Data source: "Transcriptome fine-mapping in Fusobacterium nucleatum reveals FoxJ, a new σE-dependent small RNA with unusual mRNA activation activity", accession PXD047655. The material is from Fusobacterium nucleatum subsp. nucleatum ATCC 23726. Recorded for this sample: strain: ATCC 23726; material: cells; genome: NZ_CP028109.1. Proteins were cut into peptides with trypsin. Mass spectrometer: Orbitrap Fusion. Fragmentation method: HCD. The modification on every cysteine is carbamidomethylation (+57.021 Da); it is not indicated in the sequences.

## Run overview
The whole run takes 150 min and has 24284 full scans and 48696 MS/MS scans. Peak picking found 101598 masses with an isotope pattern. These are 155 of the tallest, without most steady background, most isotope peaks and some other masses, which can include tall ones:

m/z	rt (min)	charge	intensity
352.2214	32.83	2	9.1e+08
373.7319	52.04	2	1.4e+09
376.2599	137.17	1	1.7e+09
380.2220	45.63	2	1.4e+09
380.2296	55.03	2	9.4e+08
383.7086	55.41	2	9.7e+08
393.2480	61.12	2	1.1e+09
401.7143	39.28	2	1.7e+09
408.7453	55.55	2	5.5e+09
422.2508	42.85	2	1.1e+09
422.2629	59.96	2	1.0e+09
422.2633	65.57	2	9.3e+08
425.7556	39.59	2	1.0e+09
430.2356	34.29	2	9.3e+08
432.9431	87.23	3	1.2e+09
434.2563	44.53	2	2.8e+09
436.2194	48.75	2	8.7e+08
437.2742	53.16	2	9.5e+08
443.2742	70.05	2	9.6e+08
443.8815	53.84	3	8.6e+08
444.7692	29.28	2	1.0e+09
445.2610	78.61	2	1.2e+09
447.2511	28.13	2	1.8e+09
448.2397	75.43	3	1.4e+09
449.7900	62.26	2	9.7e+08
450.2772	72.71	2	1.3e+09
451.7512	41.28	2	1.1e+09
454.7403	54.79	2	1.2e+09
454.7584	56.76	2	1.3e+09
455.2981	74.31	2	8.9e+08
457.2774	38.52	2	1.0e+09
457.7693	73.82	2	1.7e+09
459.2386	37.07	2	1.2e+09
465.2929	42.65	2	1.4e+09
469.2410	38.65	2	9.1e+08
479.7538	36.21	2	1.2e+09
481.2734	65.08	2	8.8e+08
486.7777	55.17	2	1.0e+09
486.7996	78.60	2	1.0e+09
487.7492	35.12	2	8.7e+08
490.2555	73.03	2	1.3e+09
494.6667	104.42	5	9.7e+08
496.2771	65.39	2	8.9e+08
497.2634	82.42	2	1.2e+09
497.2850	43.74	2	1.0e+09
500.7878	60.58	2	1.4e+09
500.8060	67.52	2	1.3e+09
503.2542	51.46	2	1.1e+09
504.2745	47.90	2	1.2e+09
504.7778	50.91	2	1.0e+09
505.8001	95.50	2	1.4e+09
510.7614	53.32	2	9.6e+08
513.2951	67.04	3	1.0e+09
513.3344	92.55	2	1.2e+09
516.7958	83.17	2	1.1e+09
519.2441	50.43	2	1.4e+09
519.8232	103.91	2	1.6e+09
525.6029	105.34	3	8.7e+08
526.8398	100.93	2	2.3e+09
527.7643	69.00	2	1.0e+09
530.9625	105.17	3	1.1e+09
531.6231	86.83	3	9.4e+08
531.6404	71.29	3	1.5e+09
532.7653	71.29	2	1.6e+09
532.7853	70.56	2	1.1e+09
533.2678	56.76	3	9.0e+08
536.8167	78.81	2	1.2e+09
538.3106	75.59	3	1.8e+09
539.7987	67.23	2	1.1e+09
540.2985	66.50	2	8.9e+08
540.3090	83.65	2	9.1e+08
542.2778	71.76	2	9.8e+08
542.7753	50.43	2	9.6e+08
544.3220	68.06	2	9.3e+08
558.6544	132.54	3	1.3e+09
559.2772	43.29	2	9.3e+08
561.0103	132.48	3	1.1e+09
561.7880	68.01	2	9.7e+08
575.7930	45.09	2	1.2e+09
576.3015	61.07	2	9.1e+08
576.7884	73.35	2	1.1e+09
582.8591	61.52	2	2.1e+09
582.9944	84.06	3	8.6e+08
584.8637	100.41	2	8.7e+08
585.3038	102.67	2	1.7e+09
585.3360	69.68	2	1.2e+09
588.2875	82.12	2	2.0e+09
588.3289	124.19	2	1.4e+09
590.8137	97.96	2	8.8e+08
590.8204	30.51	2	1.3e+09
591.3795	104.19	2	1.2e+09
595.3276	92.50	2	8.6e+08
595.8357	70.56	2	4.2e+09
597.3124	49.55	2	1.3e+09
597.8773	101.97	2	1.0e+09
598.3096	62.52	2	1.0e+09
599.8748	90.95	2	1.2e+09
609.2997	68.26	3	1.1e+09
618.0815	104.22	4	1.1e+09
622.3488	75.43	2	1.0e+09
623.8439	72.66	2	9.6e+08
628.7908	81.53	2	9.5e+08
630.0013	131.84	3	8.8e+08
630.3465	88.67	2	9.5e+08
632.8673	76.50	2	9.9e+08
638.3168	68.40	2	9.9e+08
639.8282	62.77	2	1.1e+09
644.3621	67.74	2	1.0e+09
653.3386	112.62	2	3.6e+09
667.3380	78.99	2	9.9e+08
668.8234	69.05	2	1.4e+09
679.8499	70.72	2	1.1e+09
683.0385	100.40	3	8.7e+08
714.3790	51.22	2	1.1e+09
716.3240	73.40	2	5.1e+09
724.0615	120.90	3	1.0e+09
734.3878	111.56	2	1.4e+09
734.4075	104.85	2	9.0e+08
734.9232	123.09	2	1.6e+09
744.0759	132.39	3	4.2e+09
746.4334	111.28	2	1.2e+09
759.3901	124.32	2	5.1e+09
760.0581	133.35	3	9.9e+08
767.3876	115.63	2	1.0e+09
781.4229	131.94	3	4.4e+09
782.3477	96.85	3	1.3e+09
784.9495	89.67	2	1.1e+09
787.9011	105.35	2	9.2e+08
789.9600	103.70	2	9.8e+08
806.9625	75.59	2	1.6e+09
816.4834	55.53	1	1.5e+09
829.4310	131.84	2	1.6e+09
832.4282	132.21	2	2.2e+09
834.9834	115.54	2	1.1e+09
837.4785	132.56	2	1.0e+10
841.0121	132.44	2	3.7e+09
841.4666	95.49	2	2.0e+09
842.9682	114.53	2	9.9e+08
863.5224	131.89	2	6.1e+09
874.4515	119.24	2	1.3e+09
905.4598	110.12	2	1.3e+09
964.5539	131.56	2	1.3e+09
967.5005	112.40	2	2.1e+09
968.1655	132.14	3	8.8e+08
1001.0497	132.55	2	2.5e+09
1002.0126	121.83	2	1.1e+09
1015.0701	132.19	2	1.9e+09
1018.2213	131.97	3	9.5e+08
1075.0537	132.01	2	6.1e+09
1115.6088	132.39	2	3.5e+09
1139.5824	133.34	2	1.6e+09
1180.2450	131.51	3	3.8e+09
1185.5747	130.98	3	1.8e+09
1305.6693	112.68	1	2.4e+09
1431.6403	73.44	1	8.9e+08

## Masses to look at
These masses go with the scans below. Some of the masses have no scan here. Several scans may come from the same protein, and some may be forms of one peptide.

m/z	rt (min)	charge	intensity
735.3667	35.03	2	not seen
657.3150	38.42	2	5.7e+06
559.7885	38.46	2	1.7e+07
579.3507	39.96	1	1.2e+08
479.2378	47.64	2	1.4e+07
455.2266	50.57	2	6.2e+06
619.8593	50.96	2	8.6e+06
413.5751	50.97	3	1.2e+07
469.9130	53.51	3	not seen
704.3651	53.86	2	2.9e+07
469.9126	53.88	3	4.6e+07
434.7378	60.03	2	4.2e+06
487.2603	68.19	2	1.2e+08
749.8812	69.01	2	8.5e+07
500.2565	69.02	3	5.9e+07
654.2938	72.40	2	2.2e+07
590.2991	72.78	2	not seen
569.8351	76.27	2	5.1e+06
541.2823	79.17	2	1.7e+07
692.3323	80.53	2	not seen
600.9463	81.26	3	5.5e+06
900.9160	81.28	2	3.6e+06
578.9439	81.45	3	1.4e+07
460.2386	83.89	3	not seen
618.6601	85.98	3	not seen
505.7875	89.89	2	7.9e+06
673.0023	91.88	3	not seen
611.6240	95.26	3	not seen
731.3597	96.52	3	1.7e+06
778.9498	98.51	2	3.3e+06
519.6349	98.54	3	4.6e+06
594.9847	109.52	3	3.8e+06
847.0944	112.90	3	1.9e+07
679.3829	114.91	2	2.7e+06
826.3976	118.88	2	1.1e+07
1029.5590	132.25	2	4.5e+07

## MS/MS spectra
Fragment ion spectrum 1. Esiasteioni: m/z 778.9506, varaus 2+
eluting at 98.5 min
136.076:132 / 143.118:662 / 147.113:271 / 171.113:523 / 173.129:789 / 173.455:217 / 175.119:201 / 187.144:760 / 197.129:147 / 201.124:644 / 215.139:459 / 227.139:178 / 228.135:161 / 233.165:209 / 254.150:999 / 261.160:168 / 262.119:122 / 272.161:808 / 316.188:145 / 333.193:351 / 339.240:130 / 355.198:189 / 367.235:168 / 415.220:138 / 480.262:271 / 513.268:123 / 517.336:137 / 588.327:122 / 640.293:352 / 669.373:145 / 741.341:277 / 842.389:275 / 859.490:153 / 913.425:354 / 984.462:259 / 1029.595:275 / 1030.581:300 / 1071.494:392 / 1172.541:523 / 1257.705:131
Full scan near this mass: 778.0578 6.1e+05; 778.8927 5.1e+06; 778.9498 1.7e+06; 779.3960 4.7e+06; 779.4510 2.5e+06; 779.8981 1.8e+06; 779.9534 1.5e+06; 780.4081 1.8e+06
Identified fragments: 147.113 y1 | 173.129 a2 | 201.124 b2 | 415.220 b4 | 517.336 y4 | 859.490 y7 | 1029.595 y9 | 1257.705 y11
Interpretation: SIVDLGLNIDKLEK
Conf.: firm
Close rivals: none found
Likely interfering peptide: GITITSAATTCFWK, 2+, precursor 778.89. Ions: 171.113 b2 | 272.161 b3 | 333.193 y2 | 480.262 y3 | 640.293 y4 | 741.341 y5 | 842.389 y6 | 913.425 y7 | 984.462 y8 | 1071.494 y9 | 1172.541 y10

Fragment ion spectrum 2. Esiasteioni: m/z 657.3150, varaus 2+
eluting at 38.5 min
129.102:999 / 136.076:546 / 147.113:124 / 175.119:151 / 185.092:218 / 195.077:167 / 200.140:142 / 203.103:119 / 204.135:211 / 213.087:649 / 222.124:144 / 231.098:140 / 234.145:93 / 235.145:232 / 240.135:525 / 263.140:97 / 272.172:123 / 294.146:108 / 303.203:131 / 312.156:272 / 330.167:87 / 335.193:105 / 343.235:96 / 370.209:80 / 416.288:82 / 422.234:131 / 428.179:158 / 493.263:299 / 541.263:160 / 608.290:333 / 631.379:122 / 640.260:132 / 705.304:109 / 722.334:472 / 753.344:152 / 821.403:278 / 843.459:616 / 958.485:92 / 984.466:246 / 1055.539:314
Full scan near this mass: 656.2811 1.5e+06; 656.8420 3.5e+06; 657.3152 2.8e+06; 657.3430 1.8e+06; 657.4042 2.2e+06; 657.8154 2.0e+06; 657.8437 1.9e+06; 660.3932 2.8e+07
Identified fragments: 129.102 y1-H2O | 136.076 immonium Y | 147.113 y1 | 203.103 a2 | 213.087 b2-H2O | 231.098 b2 | 234.145 y2 | 235.145 VY-CO internal | 263.140 VY internal | 312.156 b3-H2O | 330.167 b3 | 335.193 y3 | 493.263 y5 | 608.290 y6 | 705.304 y7-NH3 | 722.334 y7 | 821.403 y8 | 984.466 y9
Interpretation: ETVYVNDGTTSK
Conf.: firm
Close rivals: none found
Likely interfering peptide: EKPDPDSQIVGK, 2+, precursor 656.84. Ions: 204.135 y2 | 303.203 y3 | 416.288 y4 | 631.379 y6 | 843.459 y8 | 958.485 y9 | 1055.539 y10

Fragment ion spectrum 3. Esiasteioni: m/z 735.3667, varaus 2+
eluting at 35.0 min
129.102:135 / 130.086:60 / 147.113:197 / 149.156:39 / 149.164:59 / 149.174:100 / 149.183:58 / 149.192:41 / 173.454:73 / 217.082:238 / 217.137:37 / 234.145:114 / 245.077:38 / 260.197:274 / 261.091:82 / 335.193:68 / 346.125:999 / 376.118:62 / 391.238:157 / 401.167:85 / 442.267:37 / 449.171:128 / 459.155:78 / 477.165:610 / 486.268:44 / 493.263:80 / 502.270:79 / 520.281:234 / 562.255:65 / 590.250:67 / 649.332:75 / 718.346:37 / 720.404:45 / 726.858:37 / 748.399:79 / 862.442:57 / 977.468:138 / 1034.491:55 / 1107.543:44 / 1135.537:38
Compared with scan 2, the neutral mass is about 156.10 Da heavier. The peaks in common include scan 2's y1, y2, y3 and y5. Moved by the same mass: scan 2's b3 to 486.268 (b4 here).
Identified fragments: 129.102 y1-H2O | 130.086 y1-NH3 | 147.113 y1 | 234.145 y2 | 335.193 y3 | 486.268 b4 | 493.263 y5 | 649.332 b5 | 720.404 a6 | 726.858 precursor-NH3++ | 748.399 b6 | 862.442 b7 | 977.468 b8 | 1034.491 b9 | 1107.543 a10 | 1135.537 b10
Interpretation: RETVYVNDGTTSK
Conf.: firm
Close rivals: none found

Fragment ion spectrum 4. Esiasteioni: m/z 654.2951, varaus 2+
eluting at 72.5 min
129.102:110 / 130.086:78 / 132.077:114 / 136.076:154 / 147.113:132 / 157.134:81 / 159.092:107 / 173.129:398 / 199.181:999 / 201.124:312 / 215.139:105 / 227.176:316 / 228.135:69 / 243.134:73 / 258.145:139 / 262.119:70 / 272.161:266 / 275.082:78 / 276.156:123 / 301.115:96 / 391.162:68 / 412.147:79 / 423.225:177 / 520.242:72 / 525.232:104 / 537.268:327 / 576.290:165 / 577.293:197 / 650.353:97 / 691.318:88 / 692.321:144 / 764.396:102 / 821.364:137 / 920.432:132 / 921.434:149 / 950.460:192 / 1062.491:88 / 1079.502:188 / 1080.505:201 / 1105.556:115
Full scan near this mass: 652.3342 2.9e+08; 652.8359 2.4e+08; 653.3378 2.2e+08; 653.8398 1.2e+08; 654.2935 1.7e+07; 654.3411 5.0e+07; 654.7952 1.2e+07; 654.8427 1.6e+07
Identified fragments: 129.102 y1-H2O | 130.086 y1-NH3 | 136.076 immonium Y | 147.113 y1 | 258.145 y2-H2O | 276.156 y2
Interpretation: QSYVDFYEEK
Conf.: tentative
Close rivals: none found
Likely interfering peptide: LLEGENINFEK, 2+, precursor 653.34. Ions: 227.176 b2 | 423.225 y3 | 537.268 y4 | 650.353 y5 | 764.396 y6 | 950.460 y8 | 1079.502 y9

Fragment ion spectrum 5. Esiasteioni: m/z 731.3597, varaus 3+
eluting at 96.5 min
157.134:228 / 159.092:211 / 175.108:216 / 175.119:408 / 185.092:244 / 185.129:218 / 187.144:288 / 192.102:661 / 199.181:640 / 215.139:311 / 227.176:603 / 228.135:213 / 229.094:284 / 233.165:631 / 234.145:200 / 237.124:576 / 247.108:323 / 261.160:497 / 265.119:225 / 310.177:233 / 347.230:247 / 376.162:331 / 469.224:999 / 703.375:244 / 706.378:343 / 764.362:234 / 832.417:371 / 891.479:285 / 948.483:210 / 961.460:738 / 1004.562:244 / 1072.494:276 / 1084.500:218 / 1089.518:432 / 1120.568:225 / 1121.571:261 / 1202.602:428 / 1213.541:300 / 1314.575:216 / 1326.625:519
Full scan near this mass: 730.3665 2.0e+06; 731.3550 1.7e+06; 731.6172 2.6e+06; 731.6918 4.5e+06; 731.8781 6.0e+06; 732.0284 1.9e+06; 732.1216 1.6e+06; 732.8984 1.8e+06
Identified fragments: 237.124 a2 | 247.108 b2-H2O | 265.119 b2 | 310.177 y2 | 1084.500 y8 | 1213.541 y9 | 1326.625 y10
Interpretation: YTLNNFILEDCKEELYK
Conf.: good
Close rivals: none found
Likely interfering peptide: FLLQEEVNDLSR, 2+, precursor 731.88. Ions: 175.119 y1 | 261.160 b2 | 703.375 y6 | 832.417 y7 | 961.460 y8 | 1089.518 y9 | 1202.602 y10

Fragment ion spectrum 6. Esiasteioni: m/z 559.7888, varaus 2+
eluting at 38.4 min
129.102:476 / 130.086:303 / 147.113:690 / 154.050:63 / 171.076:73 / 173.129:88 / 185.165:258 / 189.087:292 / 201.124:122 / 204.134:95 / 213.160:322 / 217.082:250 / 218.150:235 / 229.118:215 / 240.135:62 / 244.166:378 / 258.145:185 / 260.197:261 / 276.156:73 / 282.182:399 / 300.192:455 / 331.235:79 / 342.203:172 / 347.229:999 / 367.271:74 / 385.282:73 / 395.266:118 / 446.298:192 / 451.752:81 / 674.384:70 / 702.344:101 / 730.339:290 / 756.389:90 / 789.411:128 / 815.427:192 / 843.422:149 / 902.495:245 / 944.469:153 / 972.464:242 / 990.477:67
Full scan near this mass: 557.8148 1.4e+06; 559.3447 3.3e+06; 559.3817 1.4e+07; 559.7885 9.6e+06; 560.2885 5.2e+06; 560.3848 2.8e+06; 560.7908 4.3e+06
Identified fragments: 129.102 y1-H2O | 130.086 y1-NH3 | 147.113 y1 | 189.087 a2 | 217.082 b2 | 258.145 y2-H2O | 276.156 y2 | 451.752 y7++ | 674.384 y5 | 702.344 a6 | 730.339 b6 | 789.411 y6 | 815.427 a7 | 843.422 b7 | 902.495 y7 | 944.469 a8 | 972.464 b8
Interpretation: SEIDREIEK
Conf.: firm
Close rivals: none found

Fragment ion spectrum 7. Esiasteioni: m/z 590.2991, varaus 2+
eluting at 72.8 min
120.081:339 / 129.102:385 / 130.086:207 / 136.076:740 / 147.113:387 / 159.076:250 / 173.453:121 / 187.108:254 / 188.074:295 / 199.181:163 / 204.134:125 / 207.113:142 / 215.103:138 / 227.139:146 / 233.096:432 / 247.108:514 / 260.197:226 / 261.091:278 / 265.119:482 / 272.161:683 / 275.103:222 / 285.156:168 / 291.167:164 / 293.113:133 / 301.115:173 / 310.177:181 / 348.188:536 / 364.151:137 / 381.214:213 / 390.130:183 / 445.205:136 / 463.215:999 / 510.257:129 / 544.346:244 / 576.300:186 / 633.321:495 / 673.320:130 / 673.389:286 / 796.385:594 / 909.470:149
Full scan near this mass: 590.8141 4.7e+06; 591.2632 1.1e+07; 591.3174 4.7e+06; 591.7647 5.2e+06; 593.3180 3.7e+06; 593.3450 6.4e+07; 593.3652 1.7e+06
Identified fragments: 129.102 y1-H2O | 130.086 y1-NH3 | 136.076 immonium Y | 147.113 y1 | 260.197 y2 | 265.119 a2 | 275.103 b2-H2O | 285.156 GNL internal | 293.113 b2 | 301.115 EGN internal | 390.130 b3-H2O | 544.346 y5 | 673.389 y6
Interpretation: EYDVEGNLLK
Conf.: firm
Close rivals: none found

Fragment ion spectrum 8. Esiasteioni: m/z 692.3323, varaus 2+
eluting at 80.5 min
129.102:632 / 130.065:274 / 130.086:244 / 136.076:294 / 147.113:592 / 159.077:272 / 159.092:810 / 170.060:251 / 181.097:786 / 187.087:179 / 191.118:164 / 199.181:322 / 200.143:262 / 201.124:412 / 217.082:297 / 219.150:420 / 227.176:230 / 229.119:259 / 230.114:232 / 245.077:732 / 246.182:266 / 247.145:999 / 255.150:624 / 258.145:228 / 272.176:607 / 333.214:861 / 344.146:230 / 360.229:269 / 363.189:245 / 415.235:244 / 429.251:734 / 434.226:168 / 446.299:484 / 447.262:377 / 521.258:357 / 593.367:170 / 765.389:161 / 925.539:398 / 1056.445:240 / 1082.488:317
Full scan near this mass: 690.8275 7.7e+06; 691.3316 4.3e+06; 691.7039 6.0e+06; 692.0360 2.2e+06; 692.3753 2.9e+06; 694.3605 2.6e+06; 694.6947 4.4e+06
Identified fragments: 129.102 y1-H2O | 130.086 y1-NH3 | 136.076 immonium Y | 147.113 y1 | 217.082 a2 | 245.077 b2 | 344.146 b3 | 765.389 y6
Interpretation: DEVFQYLNNNK
Conf.: good
Close rivals: none found

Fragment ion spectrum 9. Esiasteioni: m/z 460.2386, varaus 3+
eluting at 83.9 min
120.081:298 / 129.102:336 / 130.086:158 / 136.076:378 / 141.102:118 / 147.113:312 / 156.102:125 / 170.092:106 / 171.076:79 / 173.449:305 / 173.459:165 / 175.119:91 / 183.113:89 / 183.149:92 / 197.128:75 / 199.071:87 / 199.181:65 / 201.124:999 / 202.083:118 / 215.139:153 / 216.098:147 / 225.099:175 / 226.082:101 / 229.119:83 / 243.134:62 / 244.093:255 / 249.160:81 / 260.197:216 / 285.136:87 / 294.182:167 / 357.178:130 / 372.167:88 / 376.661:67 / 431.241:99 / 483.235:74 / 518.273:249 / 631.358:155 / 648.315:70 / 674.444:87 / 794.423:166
Identified fragments: 120.081 immonium F | 129.102 y1-H2O | 130.086 y1-NH3 | 136.076 immonium Y | 147.113 y1 | 201.124 a2 | 215.139 EI-CO internal | 216.098 NE-CO internal | 225.099 SH internal | 226.082 NE-H2O internal | 229.119 b2 | 243.134 EI internal | 244.093 NE internal | 285.136 HF internal | 294.182 y2 | 357.178 INE internal | 372.167 SHF internal | 431.241 y3 | 518.273 y4 | 631.358 y5 | 794.423 y6
Interpretation: DINEIYISHFK
Conf.: firm
Close rivals: none found

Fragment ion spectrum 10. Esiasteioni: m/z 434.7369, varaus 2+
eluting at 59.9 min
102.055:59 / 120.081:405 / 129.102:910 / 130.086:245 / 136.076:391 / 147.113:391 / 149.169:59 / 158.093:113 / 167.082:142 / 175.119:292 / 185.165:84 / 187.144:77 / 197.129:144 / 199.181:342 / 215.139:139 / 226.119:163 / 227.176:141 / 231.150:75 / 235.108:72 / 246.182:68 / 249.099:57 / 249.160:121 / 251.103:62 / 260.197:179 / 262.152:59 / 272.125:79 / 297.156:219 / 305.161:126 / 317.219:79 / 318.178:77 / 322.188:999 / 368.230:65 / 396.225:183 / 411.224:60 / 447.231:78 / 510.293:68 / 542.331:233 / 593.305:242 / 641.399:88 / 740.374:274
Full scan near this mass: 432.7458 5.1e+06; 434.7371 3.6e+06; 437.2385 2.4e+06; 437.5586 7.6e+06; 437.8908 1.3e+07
Identified fragments: 120.081 immonium F | 158.093 y1-NH3 | 175.119 y1 | 272.125 GVD internal | 297.156 y5++ | 305.161 y2-NH3 | 322.188 y2 | 593.305 y5 | 740.374 y6
Interpretation: KFGVDFR
Conf.: firm
Close rivals: none found

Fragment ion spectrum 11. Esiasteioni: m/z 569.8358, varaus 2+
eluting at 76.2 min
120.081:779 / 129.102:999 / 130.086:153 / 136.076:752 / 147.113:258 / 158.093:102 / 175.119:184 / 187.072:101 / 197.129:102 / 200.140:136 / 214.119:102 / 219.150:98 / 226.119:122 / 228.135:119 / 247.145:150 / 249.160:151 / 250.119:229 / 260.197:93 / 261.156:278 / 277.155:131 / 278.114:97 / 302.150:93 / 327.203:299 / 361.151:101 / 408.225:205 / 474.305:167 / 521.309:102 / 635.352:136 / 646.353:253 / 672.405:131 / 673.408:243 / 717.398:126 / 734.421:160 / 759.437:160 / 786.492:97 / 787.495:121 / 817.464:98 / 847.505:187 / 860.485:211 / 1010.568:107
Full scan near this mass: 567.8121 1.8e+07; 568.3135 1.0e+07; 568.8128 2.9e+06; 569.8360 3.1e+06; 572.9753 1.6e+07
Identified fragments: 120.081 immonium F | 129.102 y1-H2O | 130.086 y1-NH3 | 136.076 immonium Y | 147.113 y1 | 261.156 y2 | 327.203 IVN internal | 408.225 y3 | 521.309 y4 | 635.352 y5 | 717.398 y6-NH3 | 734.421 y6 | 847.505 y7 | 1010.568 y8
Interpretation: KYIVNLFNK
Conf.: firm
Close rivals: none found

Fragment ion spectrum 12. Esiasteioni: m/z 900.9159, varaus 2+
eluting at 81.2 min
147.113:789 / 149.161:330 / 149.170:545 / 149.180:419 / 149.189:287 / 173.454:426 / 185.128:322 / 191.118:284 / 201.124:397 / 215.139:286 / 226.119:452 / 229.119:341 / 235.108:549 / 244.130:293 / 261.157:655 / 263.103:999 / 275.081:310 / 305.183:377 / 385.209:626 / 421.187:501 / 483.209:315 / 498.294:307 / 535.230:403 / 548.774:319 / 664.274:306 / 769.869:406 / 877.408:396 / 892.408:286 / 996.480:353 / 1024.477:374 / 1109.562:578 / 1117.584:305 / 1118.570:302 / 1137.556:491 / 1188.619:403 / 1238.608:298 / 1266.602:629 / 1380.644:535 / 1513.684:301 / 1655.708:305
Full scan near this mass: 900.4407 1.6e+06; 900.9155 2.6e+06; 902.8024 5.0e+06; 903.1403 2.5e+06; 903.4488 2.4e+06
Identified fragments: 147.113 y1 | 201.124 DI-CO internal | 229.119 DI internal | 235.108 a2 | 244.130 y2-NH3 | 261.157 y2 | 263.103 b2 | 275.081 NC internal | 421.187 y3 | 535.230 y4 | 664.274 y5 | 769.869 y12++ | 877.408 b7 | 892.408 precursor-NH3++ | 996.480 a8 | 1024.477 b8 | 1109.562 a9 | 1137.556 b9 | 1238.608 a10 | 1266.602 b10 | 1380.644 b11
Interpretation: FDIDETRFIENCNK
Conf.: firm
Close rivals: none found

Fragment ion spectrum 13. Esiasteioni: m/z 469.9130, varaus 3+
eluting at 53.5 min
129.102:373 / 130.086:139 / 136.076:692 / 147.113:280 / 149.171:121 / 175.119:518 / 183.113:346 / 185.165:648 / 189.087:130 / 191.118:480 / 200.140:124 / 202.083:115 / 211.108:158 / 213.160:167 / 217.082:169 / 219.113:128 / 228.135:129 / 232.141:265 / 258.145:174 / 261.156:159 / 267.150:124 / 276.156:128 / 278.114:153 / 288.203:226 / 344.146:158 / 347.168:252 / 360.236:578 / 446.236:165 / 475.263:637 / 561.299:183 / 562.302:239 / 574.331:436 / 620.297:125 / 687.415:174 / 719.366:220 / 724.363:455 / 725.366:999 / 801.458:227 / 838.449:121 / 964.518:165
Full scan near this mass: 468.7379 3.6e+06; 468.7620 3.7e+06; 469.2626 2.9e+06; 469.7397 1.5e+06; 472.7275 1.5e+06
Identified fragments: 129.102 y1-H2O | 130.086 y1-NH3 | 136.076 immonium Y | 147.113 y1 | 200.140 a2 | 211.108 b2-NH3 | 228.135 b2 | 360.236 y3 | 475.263 y4 | 574.331 y5 | 687.415 y6 | 801.458 y7 | 964.518 y8
Interpretation: LNSEYNLVDGRK
Conf.: firm
Close rivals: none found

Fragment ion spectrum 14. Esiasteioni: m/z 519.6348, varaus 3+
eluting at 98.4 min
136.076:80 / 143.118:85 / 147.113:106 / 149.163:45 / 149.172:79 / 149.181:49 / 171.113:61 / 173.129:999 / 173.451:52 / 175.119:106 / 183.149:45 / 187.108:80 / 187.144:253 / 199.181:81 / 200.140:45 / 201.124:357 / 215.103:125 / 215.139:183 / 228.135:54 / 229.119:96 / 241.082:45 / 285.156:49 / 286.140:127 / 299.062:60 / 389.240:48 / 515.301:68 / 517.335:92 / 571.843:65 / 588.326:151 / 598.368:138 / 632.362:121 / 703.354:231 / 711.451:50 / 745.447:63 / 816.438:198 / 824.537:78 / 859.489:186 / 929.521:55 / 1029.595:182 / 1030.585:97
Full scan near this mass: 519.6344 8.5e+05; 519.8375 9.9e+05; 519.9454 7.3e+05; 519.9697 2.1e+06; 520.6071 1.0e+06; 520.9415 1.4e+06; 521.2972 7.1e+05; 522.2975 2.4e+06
The same neutral mass as scan 1, at another charge and at about the same time. Recurring here: that scan's b2, y1, y4, y7 and y9.
Identified fragments: 143.118 LG-CO internal | 147.113 y1 | 171.113 LG internal | 173.129 a2 | 187.108 VD-CO internal | 200.140 LN-CO internal | 201.124 b2 | 215.103 VD internal | 228.135 LN internal | 229.119 DL internal | 285.156 GLN internal | 286.140 DLG internal | 389.240 y3 | 515.301 y9++ | 517.335 y4 | 571.843 y10++ | 632.362 y5 | 745.447 y6 | 859.489 y7 | 1029.595 y9
Interpretation: SIVDLGLNIDKLEK
Conf.: firm
Close rivals: none found
Likely interfering peptide: EETGLTLIDYIHR, 3+, precursor 520.61. Ions: 175.119 y1 | 588.326 y4 | 703.354 y5 | 816.438 y6 | 929.521 y7

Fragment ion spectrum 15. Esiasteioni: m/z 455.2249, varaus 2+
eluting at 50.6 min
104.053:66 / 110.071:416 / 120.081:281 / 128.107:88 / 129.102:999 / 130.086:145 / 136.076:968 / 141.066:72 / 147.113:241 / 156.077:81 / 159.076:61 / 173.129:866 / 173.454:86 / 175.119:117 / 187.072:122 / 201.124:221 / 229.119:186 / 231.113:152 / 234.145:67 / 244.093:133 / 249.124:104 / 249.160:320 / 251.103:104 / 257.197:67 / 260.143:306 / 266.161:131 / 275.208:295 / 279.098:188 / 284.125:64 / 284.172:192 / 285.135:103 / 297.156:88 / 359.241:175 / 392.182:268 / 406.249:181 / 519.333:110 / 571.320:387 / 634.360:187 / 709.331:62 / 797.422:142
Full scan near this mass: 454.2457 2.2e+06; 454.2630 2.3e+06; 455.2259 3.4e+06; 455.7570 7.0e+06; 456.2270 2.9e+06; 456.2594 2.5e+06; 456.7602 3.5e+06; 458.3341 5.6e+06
Identified fragments: 110.071 immonium H | 120.081 immonium F | 129.102 y1-H2O | 130.086 y1-NH3 | 136.076 immonium Y | 147.113 y1 | 173.129 a2 | 201.124 b2 | 266.161 y2-H2O | 284.172 y2 | 709.331 y5
Interpretation: SIDYFHK
Conf.: tentative
Close rivals: none found
Likely interfering peptide: IYDIMKK, 2+, precursor 455.76. Ions: 275.208 y2 | 392.182 b3 | 406.249 y3 | 519.333 y4 | 634.360 y5 | 797.422 y6

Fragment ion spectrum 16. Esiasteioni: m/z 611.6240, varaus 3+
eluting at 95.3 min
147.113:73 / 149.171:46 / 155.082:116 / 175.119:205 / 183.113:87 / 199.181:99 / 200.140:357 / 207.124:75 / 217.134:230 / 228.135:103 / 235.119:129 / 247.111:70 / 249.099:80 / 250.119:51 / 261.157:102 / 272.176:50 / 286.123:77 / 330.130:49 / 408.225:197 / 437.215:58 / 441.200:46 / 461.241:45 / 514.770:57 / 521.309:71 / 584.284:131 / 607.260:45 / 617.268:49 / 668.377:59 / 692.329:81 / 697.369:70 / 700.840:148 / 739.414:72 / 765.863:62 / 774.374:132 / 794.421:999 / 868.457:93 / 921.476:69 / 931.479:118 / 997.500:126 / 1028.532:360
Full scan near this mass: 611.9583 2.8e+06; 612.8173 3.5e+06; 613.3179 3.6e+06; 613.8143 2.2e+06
Identified fragments: 155.082 GP internal | 175.119 y1 | 207.124 PH-CO internal | 235.119 PH internal | 286.123 b3 | 437.215 y3 | 514.770 y8++ | 584.284 y4 | 617.268 PFGSNN internal | 692.329 y12-NH3++ | 697.369 y5 | 700.840 y12++ | 765.863 y13-NH3++ | 774.374 y13++ | 794.421 y6 | 931.479 y7 | 1028.532 y8
Interpretation: MGPFGSNNPHPLFFDR
Conf.: firm
Close rivals: none found

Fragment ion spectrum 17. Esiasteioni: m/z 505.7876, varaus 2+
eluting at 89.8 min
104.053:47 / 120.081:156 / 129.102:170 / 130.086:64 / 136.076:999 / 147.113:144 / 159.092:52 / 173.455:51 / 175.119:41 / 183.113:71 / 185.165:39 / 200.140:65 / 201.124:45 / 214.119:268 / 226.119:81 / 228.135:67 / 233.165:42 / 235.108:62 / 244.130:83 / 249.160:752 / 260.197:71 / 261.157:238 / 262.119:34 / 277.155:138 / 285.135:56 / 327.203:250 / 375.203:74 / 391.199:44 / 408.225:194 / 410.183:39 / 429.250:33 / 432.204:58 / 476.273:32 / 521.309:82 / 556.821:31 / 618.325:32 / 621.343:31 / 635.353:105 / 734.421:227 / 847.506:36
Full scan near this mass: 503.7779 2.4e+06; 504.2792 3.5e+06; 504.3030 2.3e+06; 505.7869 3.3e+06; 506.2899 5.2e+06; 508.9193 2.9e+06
Against scan 11, the neutral mass is about 128.10 Da lighter. Shared peaks include scan 11's y1, y2, y3, y4, y5, y6 and y7.
Identified fragments: 120.081 immonium F | 129.102 y1-H2O | 130.086 y1-NH3 | 136.076 immonium Y | 147.113 y1 | 200.140 NL-CO internal | 214.119 VN internal | 228.135 NL internal | 244.130 y2-NH3 | 249.160 a2 | 261.157 y2 | 262.119 FN internal | 277.155 b2 | 327.203 IVN internal | 375.203 NLF internal | 391.199 y3-NH3 | 408.225 y3 | 521.309 y4 | 618.325 y5-NH3 | 635.353 y5 | 734.421 y6 | 847.506 y7
Interpretation: YIVNLFNK
Conf.: firm
Close rivals: none found

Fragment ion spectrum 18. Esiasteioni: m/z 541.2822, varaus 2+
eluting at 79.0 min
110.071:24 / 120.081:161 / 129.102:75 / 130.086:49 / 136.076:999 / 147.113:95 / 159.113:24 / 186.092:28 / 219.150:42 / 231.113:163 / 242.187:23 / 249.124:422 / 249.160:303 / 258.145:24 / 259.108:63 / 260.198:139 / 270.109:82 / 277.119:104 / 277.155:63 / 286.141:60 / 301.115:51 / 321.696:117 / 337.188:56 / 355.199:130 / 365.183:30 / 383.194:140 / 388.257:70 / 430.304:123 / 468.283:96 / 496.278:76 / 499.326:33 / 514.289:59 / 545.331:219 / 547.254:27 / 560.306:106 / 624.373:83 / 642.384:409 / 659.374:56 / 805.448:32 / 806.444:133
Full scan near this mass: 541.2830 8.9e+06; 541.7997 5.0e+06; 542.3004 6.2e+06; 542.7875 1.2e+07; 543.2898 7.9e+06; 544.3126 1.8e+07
Identified fragments: 120.081 immonium F | 129.102 y1-H2O | 130.086 y1-NH3 | 136.076 immonium Y | 147.113 y1 | 242.187 y2-H2O | 249.124 a2 | 259.108 b2-H2O | 260.198 y2 | 270.109 PN[Deamidated]G internal | 277.119 b2 | 286.141 N[Deamidated]GI internal | 321.696 y6++ | 383.194 PN[Deamidated]GI internal | 430.304 y4 | 496.278 PN[Deamidated]GIL internal | 545.331 y5 | 642.384 y6 | 805.448 y7
Interpretation: EFYPN[Deamidated]GILK
Conf.: firm
Close rivals: none found

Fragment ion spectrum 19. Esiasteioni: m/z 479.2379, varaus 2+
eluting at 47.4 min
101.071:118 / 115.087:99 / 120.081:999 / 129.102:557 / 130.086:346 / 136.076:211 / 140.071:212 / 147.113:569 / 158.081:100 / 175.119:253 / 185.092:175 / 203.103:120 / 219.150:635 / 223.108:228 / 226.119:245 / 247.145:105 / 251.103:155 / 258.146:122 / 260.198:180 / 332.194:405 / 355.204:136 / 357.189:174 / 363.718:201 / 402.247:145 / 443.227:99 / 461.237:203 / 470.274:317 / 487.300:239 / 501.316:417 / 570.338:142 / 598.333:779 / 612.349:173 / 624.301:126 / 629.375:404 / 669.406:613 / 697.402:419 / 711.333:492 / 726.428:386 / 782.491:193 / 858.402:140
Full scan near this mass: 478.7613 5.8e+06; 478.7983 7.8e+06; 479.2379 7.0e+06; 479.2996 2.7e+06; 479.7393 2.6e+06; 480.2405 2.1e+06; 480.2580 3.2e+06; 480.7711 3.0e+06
Identified fragments: 101.071 immonium Q | 120.081 immonium F | 129.102 y1-H2O | 130.086 y1-NH3 | 136.076 immonium Y | 147.113 y1 | 219.150 a2 | 247.145 b2 | 258.146 y2-NH3 | 332.194 y3 | 443.227 y4-H2O | 461.237 y4 | 624.301 y5 | 711.333 y6 | 858.402 y7
Interpretation: VFSYEGQK
Conf.: firm
Close rivals: none found
Likely interfering peptide: RAELQVLK, 2+, precursor 478.80. Ions: 260.198 y2 | 357.189 b3 | 470.274 b4 | 598.333 b5 | 697.402 b6

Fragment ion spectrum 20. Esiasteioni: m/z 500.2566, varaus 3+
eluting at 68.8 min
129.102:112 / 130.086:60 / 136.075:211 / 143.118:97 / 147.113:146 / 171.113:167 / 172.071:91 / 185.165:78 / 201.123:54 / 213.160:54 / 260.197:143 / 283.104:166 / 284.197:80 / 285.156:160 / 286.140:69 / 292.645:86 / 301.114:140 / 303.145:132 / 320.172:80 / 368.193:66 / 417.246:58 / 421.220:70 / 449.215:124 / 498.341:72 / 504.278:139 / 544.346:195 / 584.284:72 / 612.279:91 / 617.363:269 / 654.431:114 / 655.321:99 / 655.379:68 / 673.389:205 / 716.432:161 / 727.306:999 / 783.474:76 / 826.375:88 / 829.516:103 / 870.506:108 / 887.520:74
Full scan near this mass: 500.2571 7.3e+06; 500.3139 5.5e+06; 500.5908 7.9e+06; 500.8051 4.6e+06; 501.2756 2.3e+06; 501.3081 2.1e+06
Against scan 7, the neutral mass is about 319.16 Da heavier. The peaks in common include scan 7's y1, y2, y5 and y6. Shifted by that mass: scan 7's b2 to 612.279 (b4 here).
Identified fragments: 129.102 y1-H2O | 130.086 y1-NH3 | 136.075 immonium Y | 147.113 y1 | 172.071 GN internal | 260.197 y2 | 283.104 EGN-H2O internal | 285.156 GNL internal | 286.140 VEG internal | 301.114 EGN internal | 303.145 b2-NH3 | 320.172 b2 | 421.220 a3 | 449.215 b3 | 544.346 y5 | 584.284 a4 | 612.279 b4 | 655.379 y6-H2O | 673.389 y6 | 727.306 b5 | 826.375 b6
Interpretation: YREYDVEGNLLK
Conf.: firm
Close rivals: none found
Likely interfering peptide: VALVLSGGGVK, 2+, precursor 500.31. Ions: 171.113 b2 | 284.197 b3 | 417.246 y5 | 504.278 y6 | 617.363 y7 | 716.432 y8 | 829.516 y9

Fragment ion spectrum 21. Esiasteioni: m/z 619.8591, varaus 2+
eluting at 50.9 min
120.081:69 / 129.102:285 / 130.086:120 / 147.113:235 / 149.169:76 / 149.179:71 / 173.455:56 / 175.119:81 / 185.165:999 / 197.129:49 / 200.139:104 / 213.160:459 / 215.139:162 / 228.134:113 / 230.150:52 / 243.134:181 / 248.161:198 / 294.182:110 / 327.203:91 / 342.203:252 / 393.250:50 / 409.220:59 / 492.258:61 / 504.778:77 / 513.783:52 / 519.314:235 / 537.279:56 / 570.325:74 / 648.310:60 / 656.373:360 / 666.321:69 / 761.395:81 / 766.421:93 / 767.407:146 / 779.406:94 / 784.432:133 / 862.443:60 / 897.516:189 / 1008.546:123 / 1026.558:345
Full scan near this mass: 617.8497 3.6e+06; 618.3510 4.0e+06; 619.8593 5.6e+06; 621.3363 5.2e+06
Identified fragments: 129.102 y1-H2O | 130.086 y1-NH3 | 147.113 y1 | 185.165 a2 | 197.129 TI-H2O internal | 213.160 b2 | 215.139 TI internal | 230.150 y2-H2O | 243.134 IE internal | 248.161 y2 | 342.203 b3 | 409.220 HGTI internal | 504.778 y9-H2O++ | 513.783 y9++ | 519.314 y5 | 570.325 y10++ | 656.373 y6 | 766.421 y7-H2O | 767.407 y7-NH3 | 784.432 y7 | 897.516 y8 | 1008.546 y9-H2O | 1026.558 y9
Interpretation: VIEIQHGTITK
Conf.: firm
Close rivals: none found

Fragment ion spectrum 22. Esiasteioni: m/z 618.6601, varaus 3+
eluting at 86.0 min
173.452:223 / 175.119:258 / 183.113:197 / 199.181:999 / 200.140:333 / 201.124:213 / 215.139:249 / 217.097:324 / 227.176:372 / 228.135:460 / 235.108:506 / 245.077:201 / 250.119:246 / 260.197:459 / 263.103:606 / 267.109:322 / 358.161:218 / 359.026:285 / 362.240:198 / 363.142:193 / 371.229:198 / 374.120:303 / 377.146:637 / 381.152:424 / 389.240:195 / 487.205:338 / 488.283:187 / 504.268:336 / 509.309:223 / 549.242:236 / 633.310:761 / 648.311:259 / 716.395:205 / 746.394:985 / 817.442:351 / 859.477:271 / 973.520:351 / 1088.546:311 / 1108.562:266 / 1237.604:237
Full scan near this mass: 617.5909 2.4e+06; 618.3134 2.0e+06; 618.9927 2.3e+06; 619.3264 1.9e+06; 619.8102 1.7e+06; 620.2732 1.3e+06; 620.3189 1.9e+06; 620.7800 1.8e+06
Identified fragments: 199.181 a2 | 227.176 b2 | 362.240 y3 | 509.309 y4 | 1108.562 y9 | 1237.604 y10
Interpretation: IIINYENEENLFSKK
Conf.: good
Close rivals: none found
Likely interfering peptide: FDNLIEDEIK, 2+, precursor 618.31. Ions: 260.197 y2 | 263.103 b2 | 377.146 b3 | 389.240 y3 | 504.268 y4 | 633.310 y5 | 746.394 y6 | 859.477 y7 | 973.520 y8 | 1088.546 y9

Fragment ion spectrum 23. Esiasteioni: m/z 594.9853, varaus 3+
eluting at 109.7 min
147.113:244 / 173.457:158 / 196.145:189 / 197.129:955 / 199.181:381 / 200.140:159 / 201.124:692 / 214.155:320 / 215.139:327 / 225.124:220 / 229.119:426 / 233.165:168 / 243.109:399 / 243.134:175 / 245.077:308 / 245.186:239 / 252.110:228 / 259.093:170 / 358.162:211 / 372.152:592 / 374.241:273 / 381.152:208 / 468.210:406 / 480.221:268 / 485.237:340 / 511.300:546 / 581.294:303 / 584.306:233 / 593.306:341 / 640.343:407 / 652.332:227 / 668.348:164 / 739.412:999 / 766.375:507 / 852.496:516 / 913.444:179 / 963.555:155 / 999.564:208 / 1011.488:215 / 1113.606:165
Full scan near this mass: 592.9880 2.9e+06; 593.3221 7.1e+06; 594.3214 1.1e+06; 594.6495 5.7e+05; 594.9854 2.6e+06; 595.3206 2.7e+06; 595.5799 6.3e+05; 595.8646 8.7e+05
Identified fragments: 147.113 y1 | 201.124 DL-CO internal | 214.155 a2 | 215.139 IE-CO internal | 225.124 b2-NH3 | 229.119 DL internal | 243.134 IE internal | 245.077 ED internal | 252.110 HN internal | 358.162 IED internal | 374.241 y3 | 381.152 EHN internal | 468.210 b4-H2O | 480.221 VEHN internal | 511.300 y4 | 581.294 b5-H2O | 640.343 y5 | 652.332 b6-H2O | 739.412 y6 | 766.375 b7-H2O | 852.496 y7 | 913.444 b8-H2O | 999.564 y8 | 1113.606 y9
Interpretation: QIEDLANFIVEHNIK
Conf.: firm
Close rivals: none found

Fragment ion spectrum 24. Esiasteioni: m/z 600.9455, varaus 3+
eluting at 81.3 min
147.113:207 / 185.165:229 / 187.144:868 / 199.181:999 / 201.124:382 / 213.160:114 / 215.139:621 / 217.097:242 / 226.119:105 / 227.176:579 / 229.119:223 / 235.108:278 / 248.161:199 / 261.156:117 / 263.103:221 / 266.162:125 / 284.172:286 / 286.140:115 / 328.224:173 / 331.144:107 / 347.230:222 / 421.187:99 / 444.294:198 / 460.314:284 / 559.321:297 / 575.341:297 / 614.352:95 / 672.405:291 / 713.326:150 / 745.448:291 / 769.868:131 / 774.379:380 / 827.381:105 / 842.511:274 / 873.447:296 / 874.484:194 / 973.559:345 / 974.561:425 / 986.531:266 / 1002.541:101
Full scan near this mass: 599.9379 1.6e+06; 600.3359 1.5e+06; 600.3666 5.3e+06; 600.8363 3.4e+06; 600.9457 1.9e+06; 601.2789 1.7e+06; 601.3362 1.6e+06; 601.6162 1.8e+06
The same neutral mass as scan 12, at another charge and at about the same time. The peaks in common include that scan's b2, y1, y2, y3 and y12++.
Identified fragments: 147.113 y1 | 235.108 a2 | 261.156 y2 | 263.103 b2 | 421.187 y3 | 713.326 y11++ | 769.868 y12++ | 827.381 y13++
Interpretation: FDIDETRFIENCNK
Conf.: good
Close rivals: none found

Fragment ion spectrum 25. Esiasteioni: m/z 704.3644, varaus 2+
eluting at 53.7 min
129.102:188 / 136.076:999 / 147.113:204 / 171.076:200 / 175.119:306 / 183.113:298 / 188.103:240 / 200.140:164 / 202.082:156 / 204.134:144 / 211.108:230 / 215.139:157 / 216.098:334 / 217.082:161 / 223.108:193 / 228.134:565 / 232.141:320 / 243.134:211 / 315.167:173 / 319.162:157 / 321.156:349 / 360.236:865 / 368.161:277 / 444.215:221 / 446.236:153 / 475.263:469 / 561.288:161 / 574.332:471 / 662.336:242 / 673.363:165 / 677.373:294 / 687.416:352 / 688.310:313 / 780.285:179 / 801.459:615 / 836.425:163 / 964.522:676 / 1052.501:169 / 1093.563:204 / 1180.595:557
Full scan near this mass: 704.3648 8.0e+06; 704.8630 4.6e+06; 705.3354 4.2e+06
The same neutral mass as scan 13, in a different charge state and at about the same time. The peaks in common include that scan's b2, y1, y3, y4, y5, y6, y7 and y8.
Identified fragments: 129.102 y1-H2O | 136.076 immonium Y | 147.113 y1 | 200.140 a2 | 202.082 NS internal | 211.108 b2-NH3 | 217.082 SE internal | 228.134 b2 | 315.167 b3 | 360.236 y3 | 475.263 y4 | 574.332 y5 | 687.416 y6 | 801.459 y7 | 964.522 y8 | 1093.563 y9 | 1180.595 y10
Interpretation: LNSEYNLVDGRK
Conf.: firm
Close rivals: none found

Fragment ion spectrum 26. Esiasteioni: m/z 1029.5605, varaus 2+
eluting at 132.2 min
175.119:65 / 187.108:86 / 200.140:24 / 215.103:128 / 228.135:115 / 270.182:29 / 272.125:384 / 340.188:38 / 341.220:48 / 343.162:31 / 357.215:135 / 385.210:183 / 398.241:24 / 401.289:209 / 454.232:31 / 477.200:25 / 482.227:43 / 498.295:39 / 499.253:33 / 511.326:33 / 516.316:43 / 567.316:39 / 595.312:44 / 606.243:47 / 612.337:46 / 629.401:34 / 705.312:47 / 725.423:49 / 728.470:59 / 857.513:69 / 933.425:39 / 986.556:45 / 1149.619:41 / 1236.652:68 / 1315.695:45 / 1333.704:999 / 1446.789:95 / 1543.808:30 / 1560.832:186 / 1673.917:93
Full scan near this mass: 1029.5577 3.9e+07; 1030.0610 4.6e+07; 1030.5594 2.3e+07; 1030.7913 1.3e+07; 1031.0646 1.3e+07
Identified fragments: 175.119 y1 | 187.108 a2 | 200.140 IN-CO internal | 215.103 b2 | 228.135 IN internal | 270.182 VGI internal | 272.125 b3 | 341.220 IIN internal | 357.215 a4 | 385.210 b4 | 398.241 GIIN internal | 401.289 y3 | 477.200 PSYE internal | 498.295 b5 | 516.316 y4 | 595.312 b6-NH3 | 606.243 PSYEE internal | 612.337 b6 | 629.401 y5 | 705.312 PSYEEV internal | 725.423 b7 | 728.470 y6 | 857.513 y7 | 986.556 y8 | 1149.619 y9 | 1236.652 y10 | 1315.695 y11-H2O | 1333.704 y11 | 1446.789 y12 | 1543.808 y13-NH3 | 1560.832 y13 | 1673.917 y14
Interpretation: DVGIINLPSYEEVIDLIR
Conf.: firm
Close rivals: none found

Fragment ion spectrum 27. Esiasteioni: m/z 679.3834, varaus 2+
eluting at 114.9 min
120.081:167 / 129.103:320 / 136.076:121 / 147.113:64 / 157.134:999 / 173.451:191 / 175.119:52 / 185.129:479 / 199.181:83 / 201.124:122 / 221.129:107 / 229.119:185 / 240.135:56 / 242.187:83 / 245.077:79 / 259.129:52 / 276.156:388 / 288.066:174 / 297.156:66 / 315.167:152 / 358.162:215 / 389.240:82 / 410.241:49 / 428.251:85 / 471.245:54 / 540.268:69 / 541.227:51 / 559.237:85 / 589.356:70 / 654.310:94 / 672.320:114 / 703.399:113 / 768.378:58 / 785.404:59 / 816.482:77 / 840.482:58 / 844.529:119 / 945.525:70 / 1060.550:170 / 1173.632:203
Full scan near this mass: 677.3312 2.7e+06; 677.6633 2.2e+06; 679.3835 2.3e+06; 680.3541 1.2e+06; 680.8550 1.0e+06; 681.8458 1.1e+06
Identified fragments: 157.134 a2 | 185.129 b2 | 201.124 SL internal | 229.119 LD internal | 242.187 IK internal | 245.077 DE internal | 259.129 y2-NH3 | 276.156 y2 | 297.156 INS-H2O internal | 315.167 INS internal | 358.162 LDE internal | 389.240 y3 | 428.251 INSL internal | 471.245 ILDE internal | 589.356 y5 | 703.399 y6 | 816.482 y7 | 945.525 y8 | 1060.550 y9 | 1173.632 y10
Interpretation: AILDEINSLIKE
Conf.: firm
Close rivals: none found

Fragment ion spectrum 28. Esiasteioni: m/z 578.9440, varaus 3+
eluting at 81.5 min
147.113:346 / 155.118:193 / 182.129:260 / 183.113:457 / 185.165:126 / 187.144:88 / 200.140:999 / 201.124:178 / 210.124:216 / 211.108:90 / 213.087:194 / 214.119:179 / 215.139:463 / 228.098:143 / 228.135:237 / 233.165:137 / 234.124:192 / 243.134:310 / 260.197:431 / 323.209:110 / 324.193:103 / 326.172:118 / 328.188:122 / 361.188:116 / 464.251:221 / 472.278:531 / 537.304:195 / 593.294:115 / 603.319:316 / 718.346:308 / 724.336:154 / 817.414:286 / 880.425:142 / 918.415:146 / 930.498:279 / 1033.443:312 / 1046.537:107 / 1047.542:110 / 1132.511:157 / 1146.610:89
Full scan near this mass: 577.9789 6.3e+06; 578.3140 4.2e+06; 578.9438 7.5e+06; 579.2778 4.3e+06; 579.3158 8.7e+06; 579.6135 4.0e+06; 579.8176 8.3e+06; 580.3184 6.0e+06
Identified fragments: 147.113 y1 | 215.139 a2 | 243.134 b2 | 324.193 b3-H2O | 361.188 VNF internal | 464.251 y4 | 593.294 y5 | 603.319 b5 | 724.336 y6 | 817.414 b7 | 918.415 y8 | 1033.443 y9 | 1132.511 y10
Interpretation: LEVNFVDGHMEGPYK
Conf.: firm
Close rivals: none found

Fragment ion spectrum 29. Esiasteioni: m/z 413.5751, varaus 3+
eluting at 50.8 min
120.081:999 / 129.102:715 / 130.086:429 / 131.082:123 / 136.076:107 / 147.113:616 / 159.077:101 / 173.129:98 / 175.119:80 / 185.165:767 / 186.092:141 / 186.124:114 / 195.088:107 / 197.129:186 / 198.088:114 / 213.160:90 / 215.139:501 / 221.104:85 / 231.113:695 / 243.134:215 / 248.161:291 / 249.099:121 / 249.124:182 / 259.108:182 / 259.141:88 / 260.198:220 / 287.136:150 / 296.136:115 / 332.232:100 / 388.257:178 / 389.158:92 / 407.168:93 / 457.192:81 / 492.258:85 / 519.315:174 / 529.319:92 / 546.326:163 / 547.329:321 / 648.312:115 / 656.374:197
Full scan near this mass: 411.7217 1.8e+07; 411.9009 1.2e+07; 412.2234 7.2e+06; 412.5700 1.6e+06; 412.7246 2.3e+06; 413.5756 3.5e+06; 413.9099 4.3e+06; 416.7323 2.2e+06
Same neutral mass as scan 21, in a different charge state and at about the same time. Recurring here: that scan's b2, y1, y2, y5 and y6.
Identified fragments: 129.102 y1-H2O | 130.086 y1-NH3 | 147.113 y1 | 185.165 a2 | 213.160 b2 | 248.161 y2 | 296.136 HGT internal | 519.315 y5 | 656.374 y6
Interpretation: VIEIQHGTITK
Conf.: firm
Close rivals: none found

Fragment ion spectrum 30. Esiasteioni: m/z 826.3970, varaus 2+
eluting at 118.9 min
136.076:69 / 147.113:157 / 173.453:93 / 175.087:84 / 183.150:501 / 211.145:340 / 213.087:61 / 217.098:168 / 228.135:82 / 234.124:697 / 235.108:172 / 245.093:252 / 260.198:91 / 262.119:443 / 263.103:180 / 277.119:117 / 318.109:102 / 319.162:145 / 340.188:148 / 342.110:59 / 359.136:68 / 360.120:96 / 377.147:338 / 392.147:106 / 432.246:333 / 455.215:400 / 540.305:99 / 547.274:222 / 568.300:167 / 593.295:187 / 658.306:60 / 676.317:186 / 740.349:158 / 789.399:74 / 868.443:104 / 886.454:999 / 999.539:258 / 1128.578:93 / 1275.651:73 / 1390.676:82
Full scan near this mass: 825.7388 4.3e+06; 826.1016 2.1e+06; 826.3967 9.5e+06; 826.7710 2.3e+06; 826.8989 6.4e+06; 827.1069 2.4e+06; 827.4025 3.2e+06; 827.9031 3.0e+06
Identified fragments: 147.113 y1 | 183.150 LP-CO internal | 211.145 LP internal | 234.124 a2 | 235.108 FD-CO internal | 245.093 b2-NH3 | 262.119 b2 | 263.103 FD internal | 277.119 FE internal | 319.162 y3 | 340.188 ELP internal | 359.136 b3-H2O | 360.120 b3-NH3 | 377.147 b3 | 392.147 DFE internal | 432.246 y4 | 455.215 PLED internal | 547.274 y5 | 568.300 PLEDL internal | 658.306 y6-H2O | 676.317 y6 | 789.399 y7 | 868.443 y8-H2O | 886.454 y8 | 999.539 y9 | 1128.578 y10 | 1275.651 y11
Interpretation: NFDFELPLEDLGDK
Conf.: fair
Close rivals: NFDFELPIEDLGDK - speculative

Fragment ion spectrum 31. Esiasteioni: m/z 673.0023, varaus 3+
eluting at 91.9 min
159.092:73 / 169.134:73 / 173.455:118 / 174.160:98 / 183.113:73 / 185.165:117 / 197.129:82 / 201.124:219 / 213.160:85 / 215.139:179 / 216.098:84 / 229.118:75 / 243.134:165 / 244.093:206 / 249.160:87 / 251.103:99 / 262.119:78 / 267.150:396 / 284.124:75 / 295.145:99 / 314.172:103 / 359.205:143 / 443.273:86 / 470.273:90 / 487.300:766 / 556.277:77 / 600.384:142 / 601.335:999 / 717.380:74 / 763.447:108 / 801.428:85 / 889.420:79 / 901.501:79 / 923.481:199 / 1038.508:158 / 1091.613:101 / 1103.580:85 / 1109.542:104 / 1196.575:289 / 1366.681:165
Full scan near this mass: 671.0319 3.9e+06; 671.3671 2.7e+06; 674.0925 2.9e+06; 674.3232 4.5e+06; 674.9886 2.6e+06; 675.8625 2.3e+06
Identified fragments: 267.150 a2 | 295.145 b2 | 470.273 y4-NH3 | 487.300 y4 | 600.384 y5 | 763.447 y6 | 923.481 y7 | 1038.508 y8 | 1109.542 y9 | 1196.575 y10 | 1366.681 y12
Interpretation: FFNEIGISADCYIPSRK
Conf.: firm
Close rivals: none found

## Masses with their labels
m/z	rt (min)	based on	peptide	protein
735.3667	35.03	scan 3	RETVYVNDGTTSK	MORN repeat protein (D5RCM2)
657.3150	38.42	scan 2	ETVYVNDGTTSK	MORN repeat protein (D5RCM2)
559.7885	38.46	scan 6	SEIDREIEK	Capsule polysaccharide biosynthesis protein (D5RFG4)
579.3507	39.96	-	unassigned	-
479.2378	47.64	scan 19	VFSYEGQK	Capsule polysaccharide biosynthesis protein (D5RFG4)
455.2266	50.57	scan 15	SIDYFHK (only a guess)	recJ, if the peptide is right
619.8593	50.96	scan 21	VIEIQHGTITK	Capsule polysaccharide biosynthesis protein (D5RFG4)
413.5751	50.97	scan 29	VIEIQHGTITK	Capsule polysaccharide biosynthesis protein (D5RFG4)
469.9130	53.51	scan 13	LNSEYNLVDGRK	MORN repeat protein (D5RCM2)
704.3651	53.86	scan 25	LNSEYNLVDGRK	MORN repeat protein (D5RCM2)
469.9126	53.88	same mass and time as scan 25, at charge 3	LNSEYNLVDGRK	MORN repeat protein (D5RCM2)
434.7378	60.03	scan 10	KFGVDFR	recJ
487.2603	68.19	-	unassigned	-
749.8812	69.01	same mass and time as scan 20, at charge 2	YREYDVEGNLLK	MORN repeat protein (D5RCM2)
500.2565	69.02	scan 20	YREYDVEGNLLK	MORN repeat protein (D5RCM2)
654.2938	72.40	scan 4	QSYVDFYEEK (uncertain)	Capsule polysaccharide biosynthesis protein (D5RFG4), if the peptide is right
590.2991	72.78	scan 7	EYDVEGNLLK	MORN repeat protein (D5RCM2)
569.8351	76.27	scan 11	KYIVNLFNK	Capsule polysaccharide biosynthesis protein (D5RFG4)
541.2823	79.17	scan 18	EFYPN[Deamidated]GILK	MORN repeat protein (D5RCM2)
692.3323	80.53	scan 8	DEVFQYLNNNK	ilvE
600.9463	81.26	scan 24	FDIDETRFIENCNK	Capsule polysaccharide biosynthesis protein (D5RFG4)
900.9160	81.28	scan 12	FDIDETRFIENCNK	Capsule polysaccharide biosynthesis protein (D5RFG4)
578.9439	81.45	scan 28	LEVNFVDGHMEGPYK	MORN repeat protein (D5RCM2)
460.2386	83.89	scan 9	DINEIYISHFK	Capsule polysaccharide biosynthesis protein (D5RFG4)
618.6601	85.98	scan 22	IIINYENEENLFSKK	Capsule polysaccharide biosynthesis protein (D5RFG4)
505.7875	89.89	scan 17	YIVNLFNK	Capsule polysaccharide biosynthesis protein (D5RFG4)
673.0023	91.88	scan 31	FFNEIGISADCYIPSRK	recJ
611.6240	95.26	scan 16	MGPFGSNNPHPLFFDR	recJ
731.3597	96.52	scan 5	YTLNNFILEDCKEELYK	Capsule polysaccharide biosynthesis protein (D5RFG4)
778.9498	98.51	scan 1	SIVDLGLNIDKLEK	ilvE
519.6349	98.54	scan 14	SIVDLGLNIDKLEK	ilvE
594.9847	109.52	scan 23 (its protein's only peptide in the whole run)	QIEDLANFIVEHNIK	troA (rests on one peptide)
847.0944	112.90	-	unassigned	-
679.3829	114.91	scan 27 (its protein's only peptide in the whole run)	AILDEINSLIKE	Hydrid cluster protein-associated redox disulfide domain protein (D5RBR3) (rests on one peptide)
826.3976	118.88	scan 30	NFDFELPLEDLGDK (I or L uncertain)	recJ
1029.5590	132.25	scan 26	DVGIINLPSYEEVIDLIR	Capsule polysaccharide biosynthesis protein (D5RFG4)

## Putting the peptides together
- Scans 1, 8 and 14: 2 peptides of Aminotransferase, class IV (ilvE, D5RFM1). These scans cover residues 39-63 of its 249 residues.
- Scans 2, 3, 7, 13, 18, 20, 25 and 28: 7 peptides of MORN repeat protein (HMPREF0397_0957, D5RCM2). These scans cover residues 72-83, 89-110, 122-136 and 160-171 of its 181 residues.
- Scans 5, 6, 9, 11, 12, 17, 19, 21, 22, 24, 26 and 29: 10 peptides of Capsule polysaccharide biosynthesis protein (HMPREF0397_1949, D5RFG4). These scans cover residues 16-30, 74-82, 97-104, 168-181, 199-207, 249-259, 374-390, 415-432 and 443-453 of its 470 residues. Scan 4 may belong here too.
- Scans 10, 16, 30 and 31: 4 peptides of Single-stranded-DNA-specific exonuclease RecJ (recJ, D5RDI9). These scans cover residues 83-99, 442-455, 463-478 and 487-493 of its 554 residues. Scan 15 may belong here too.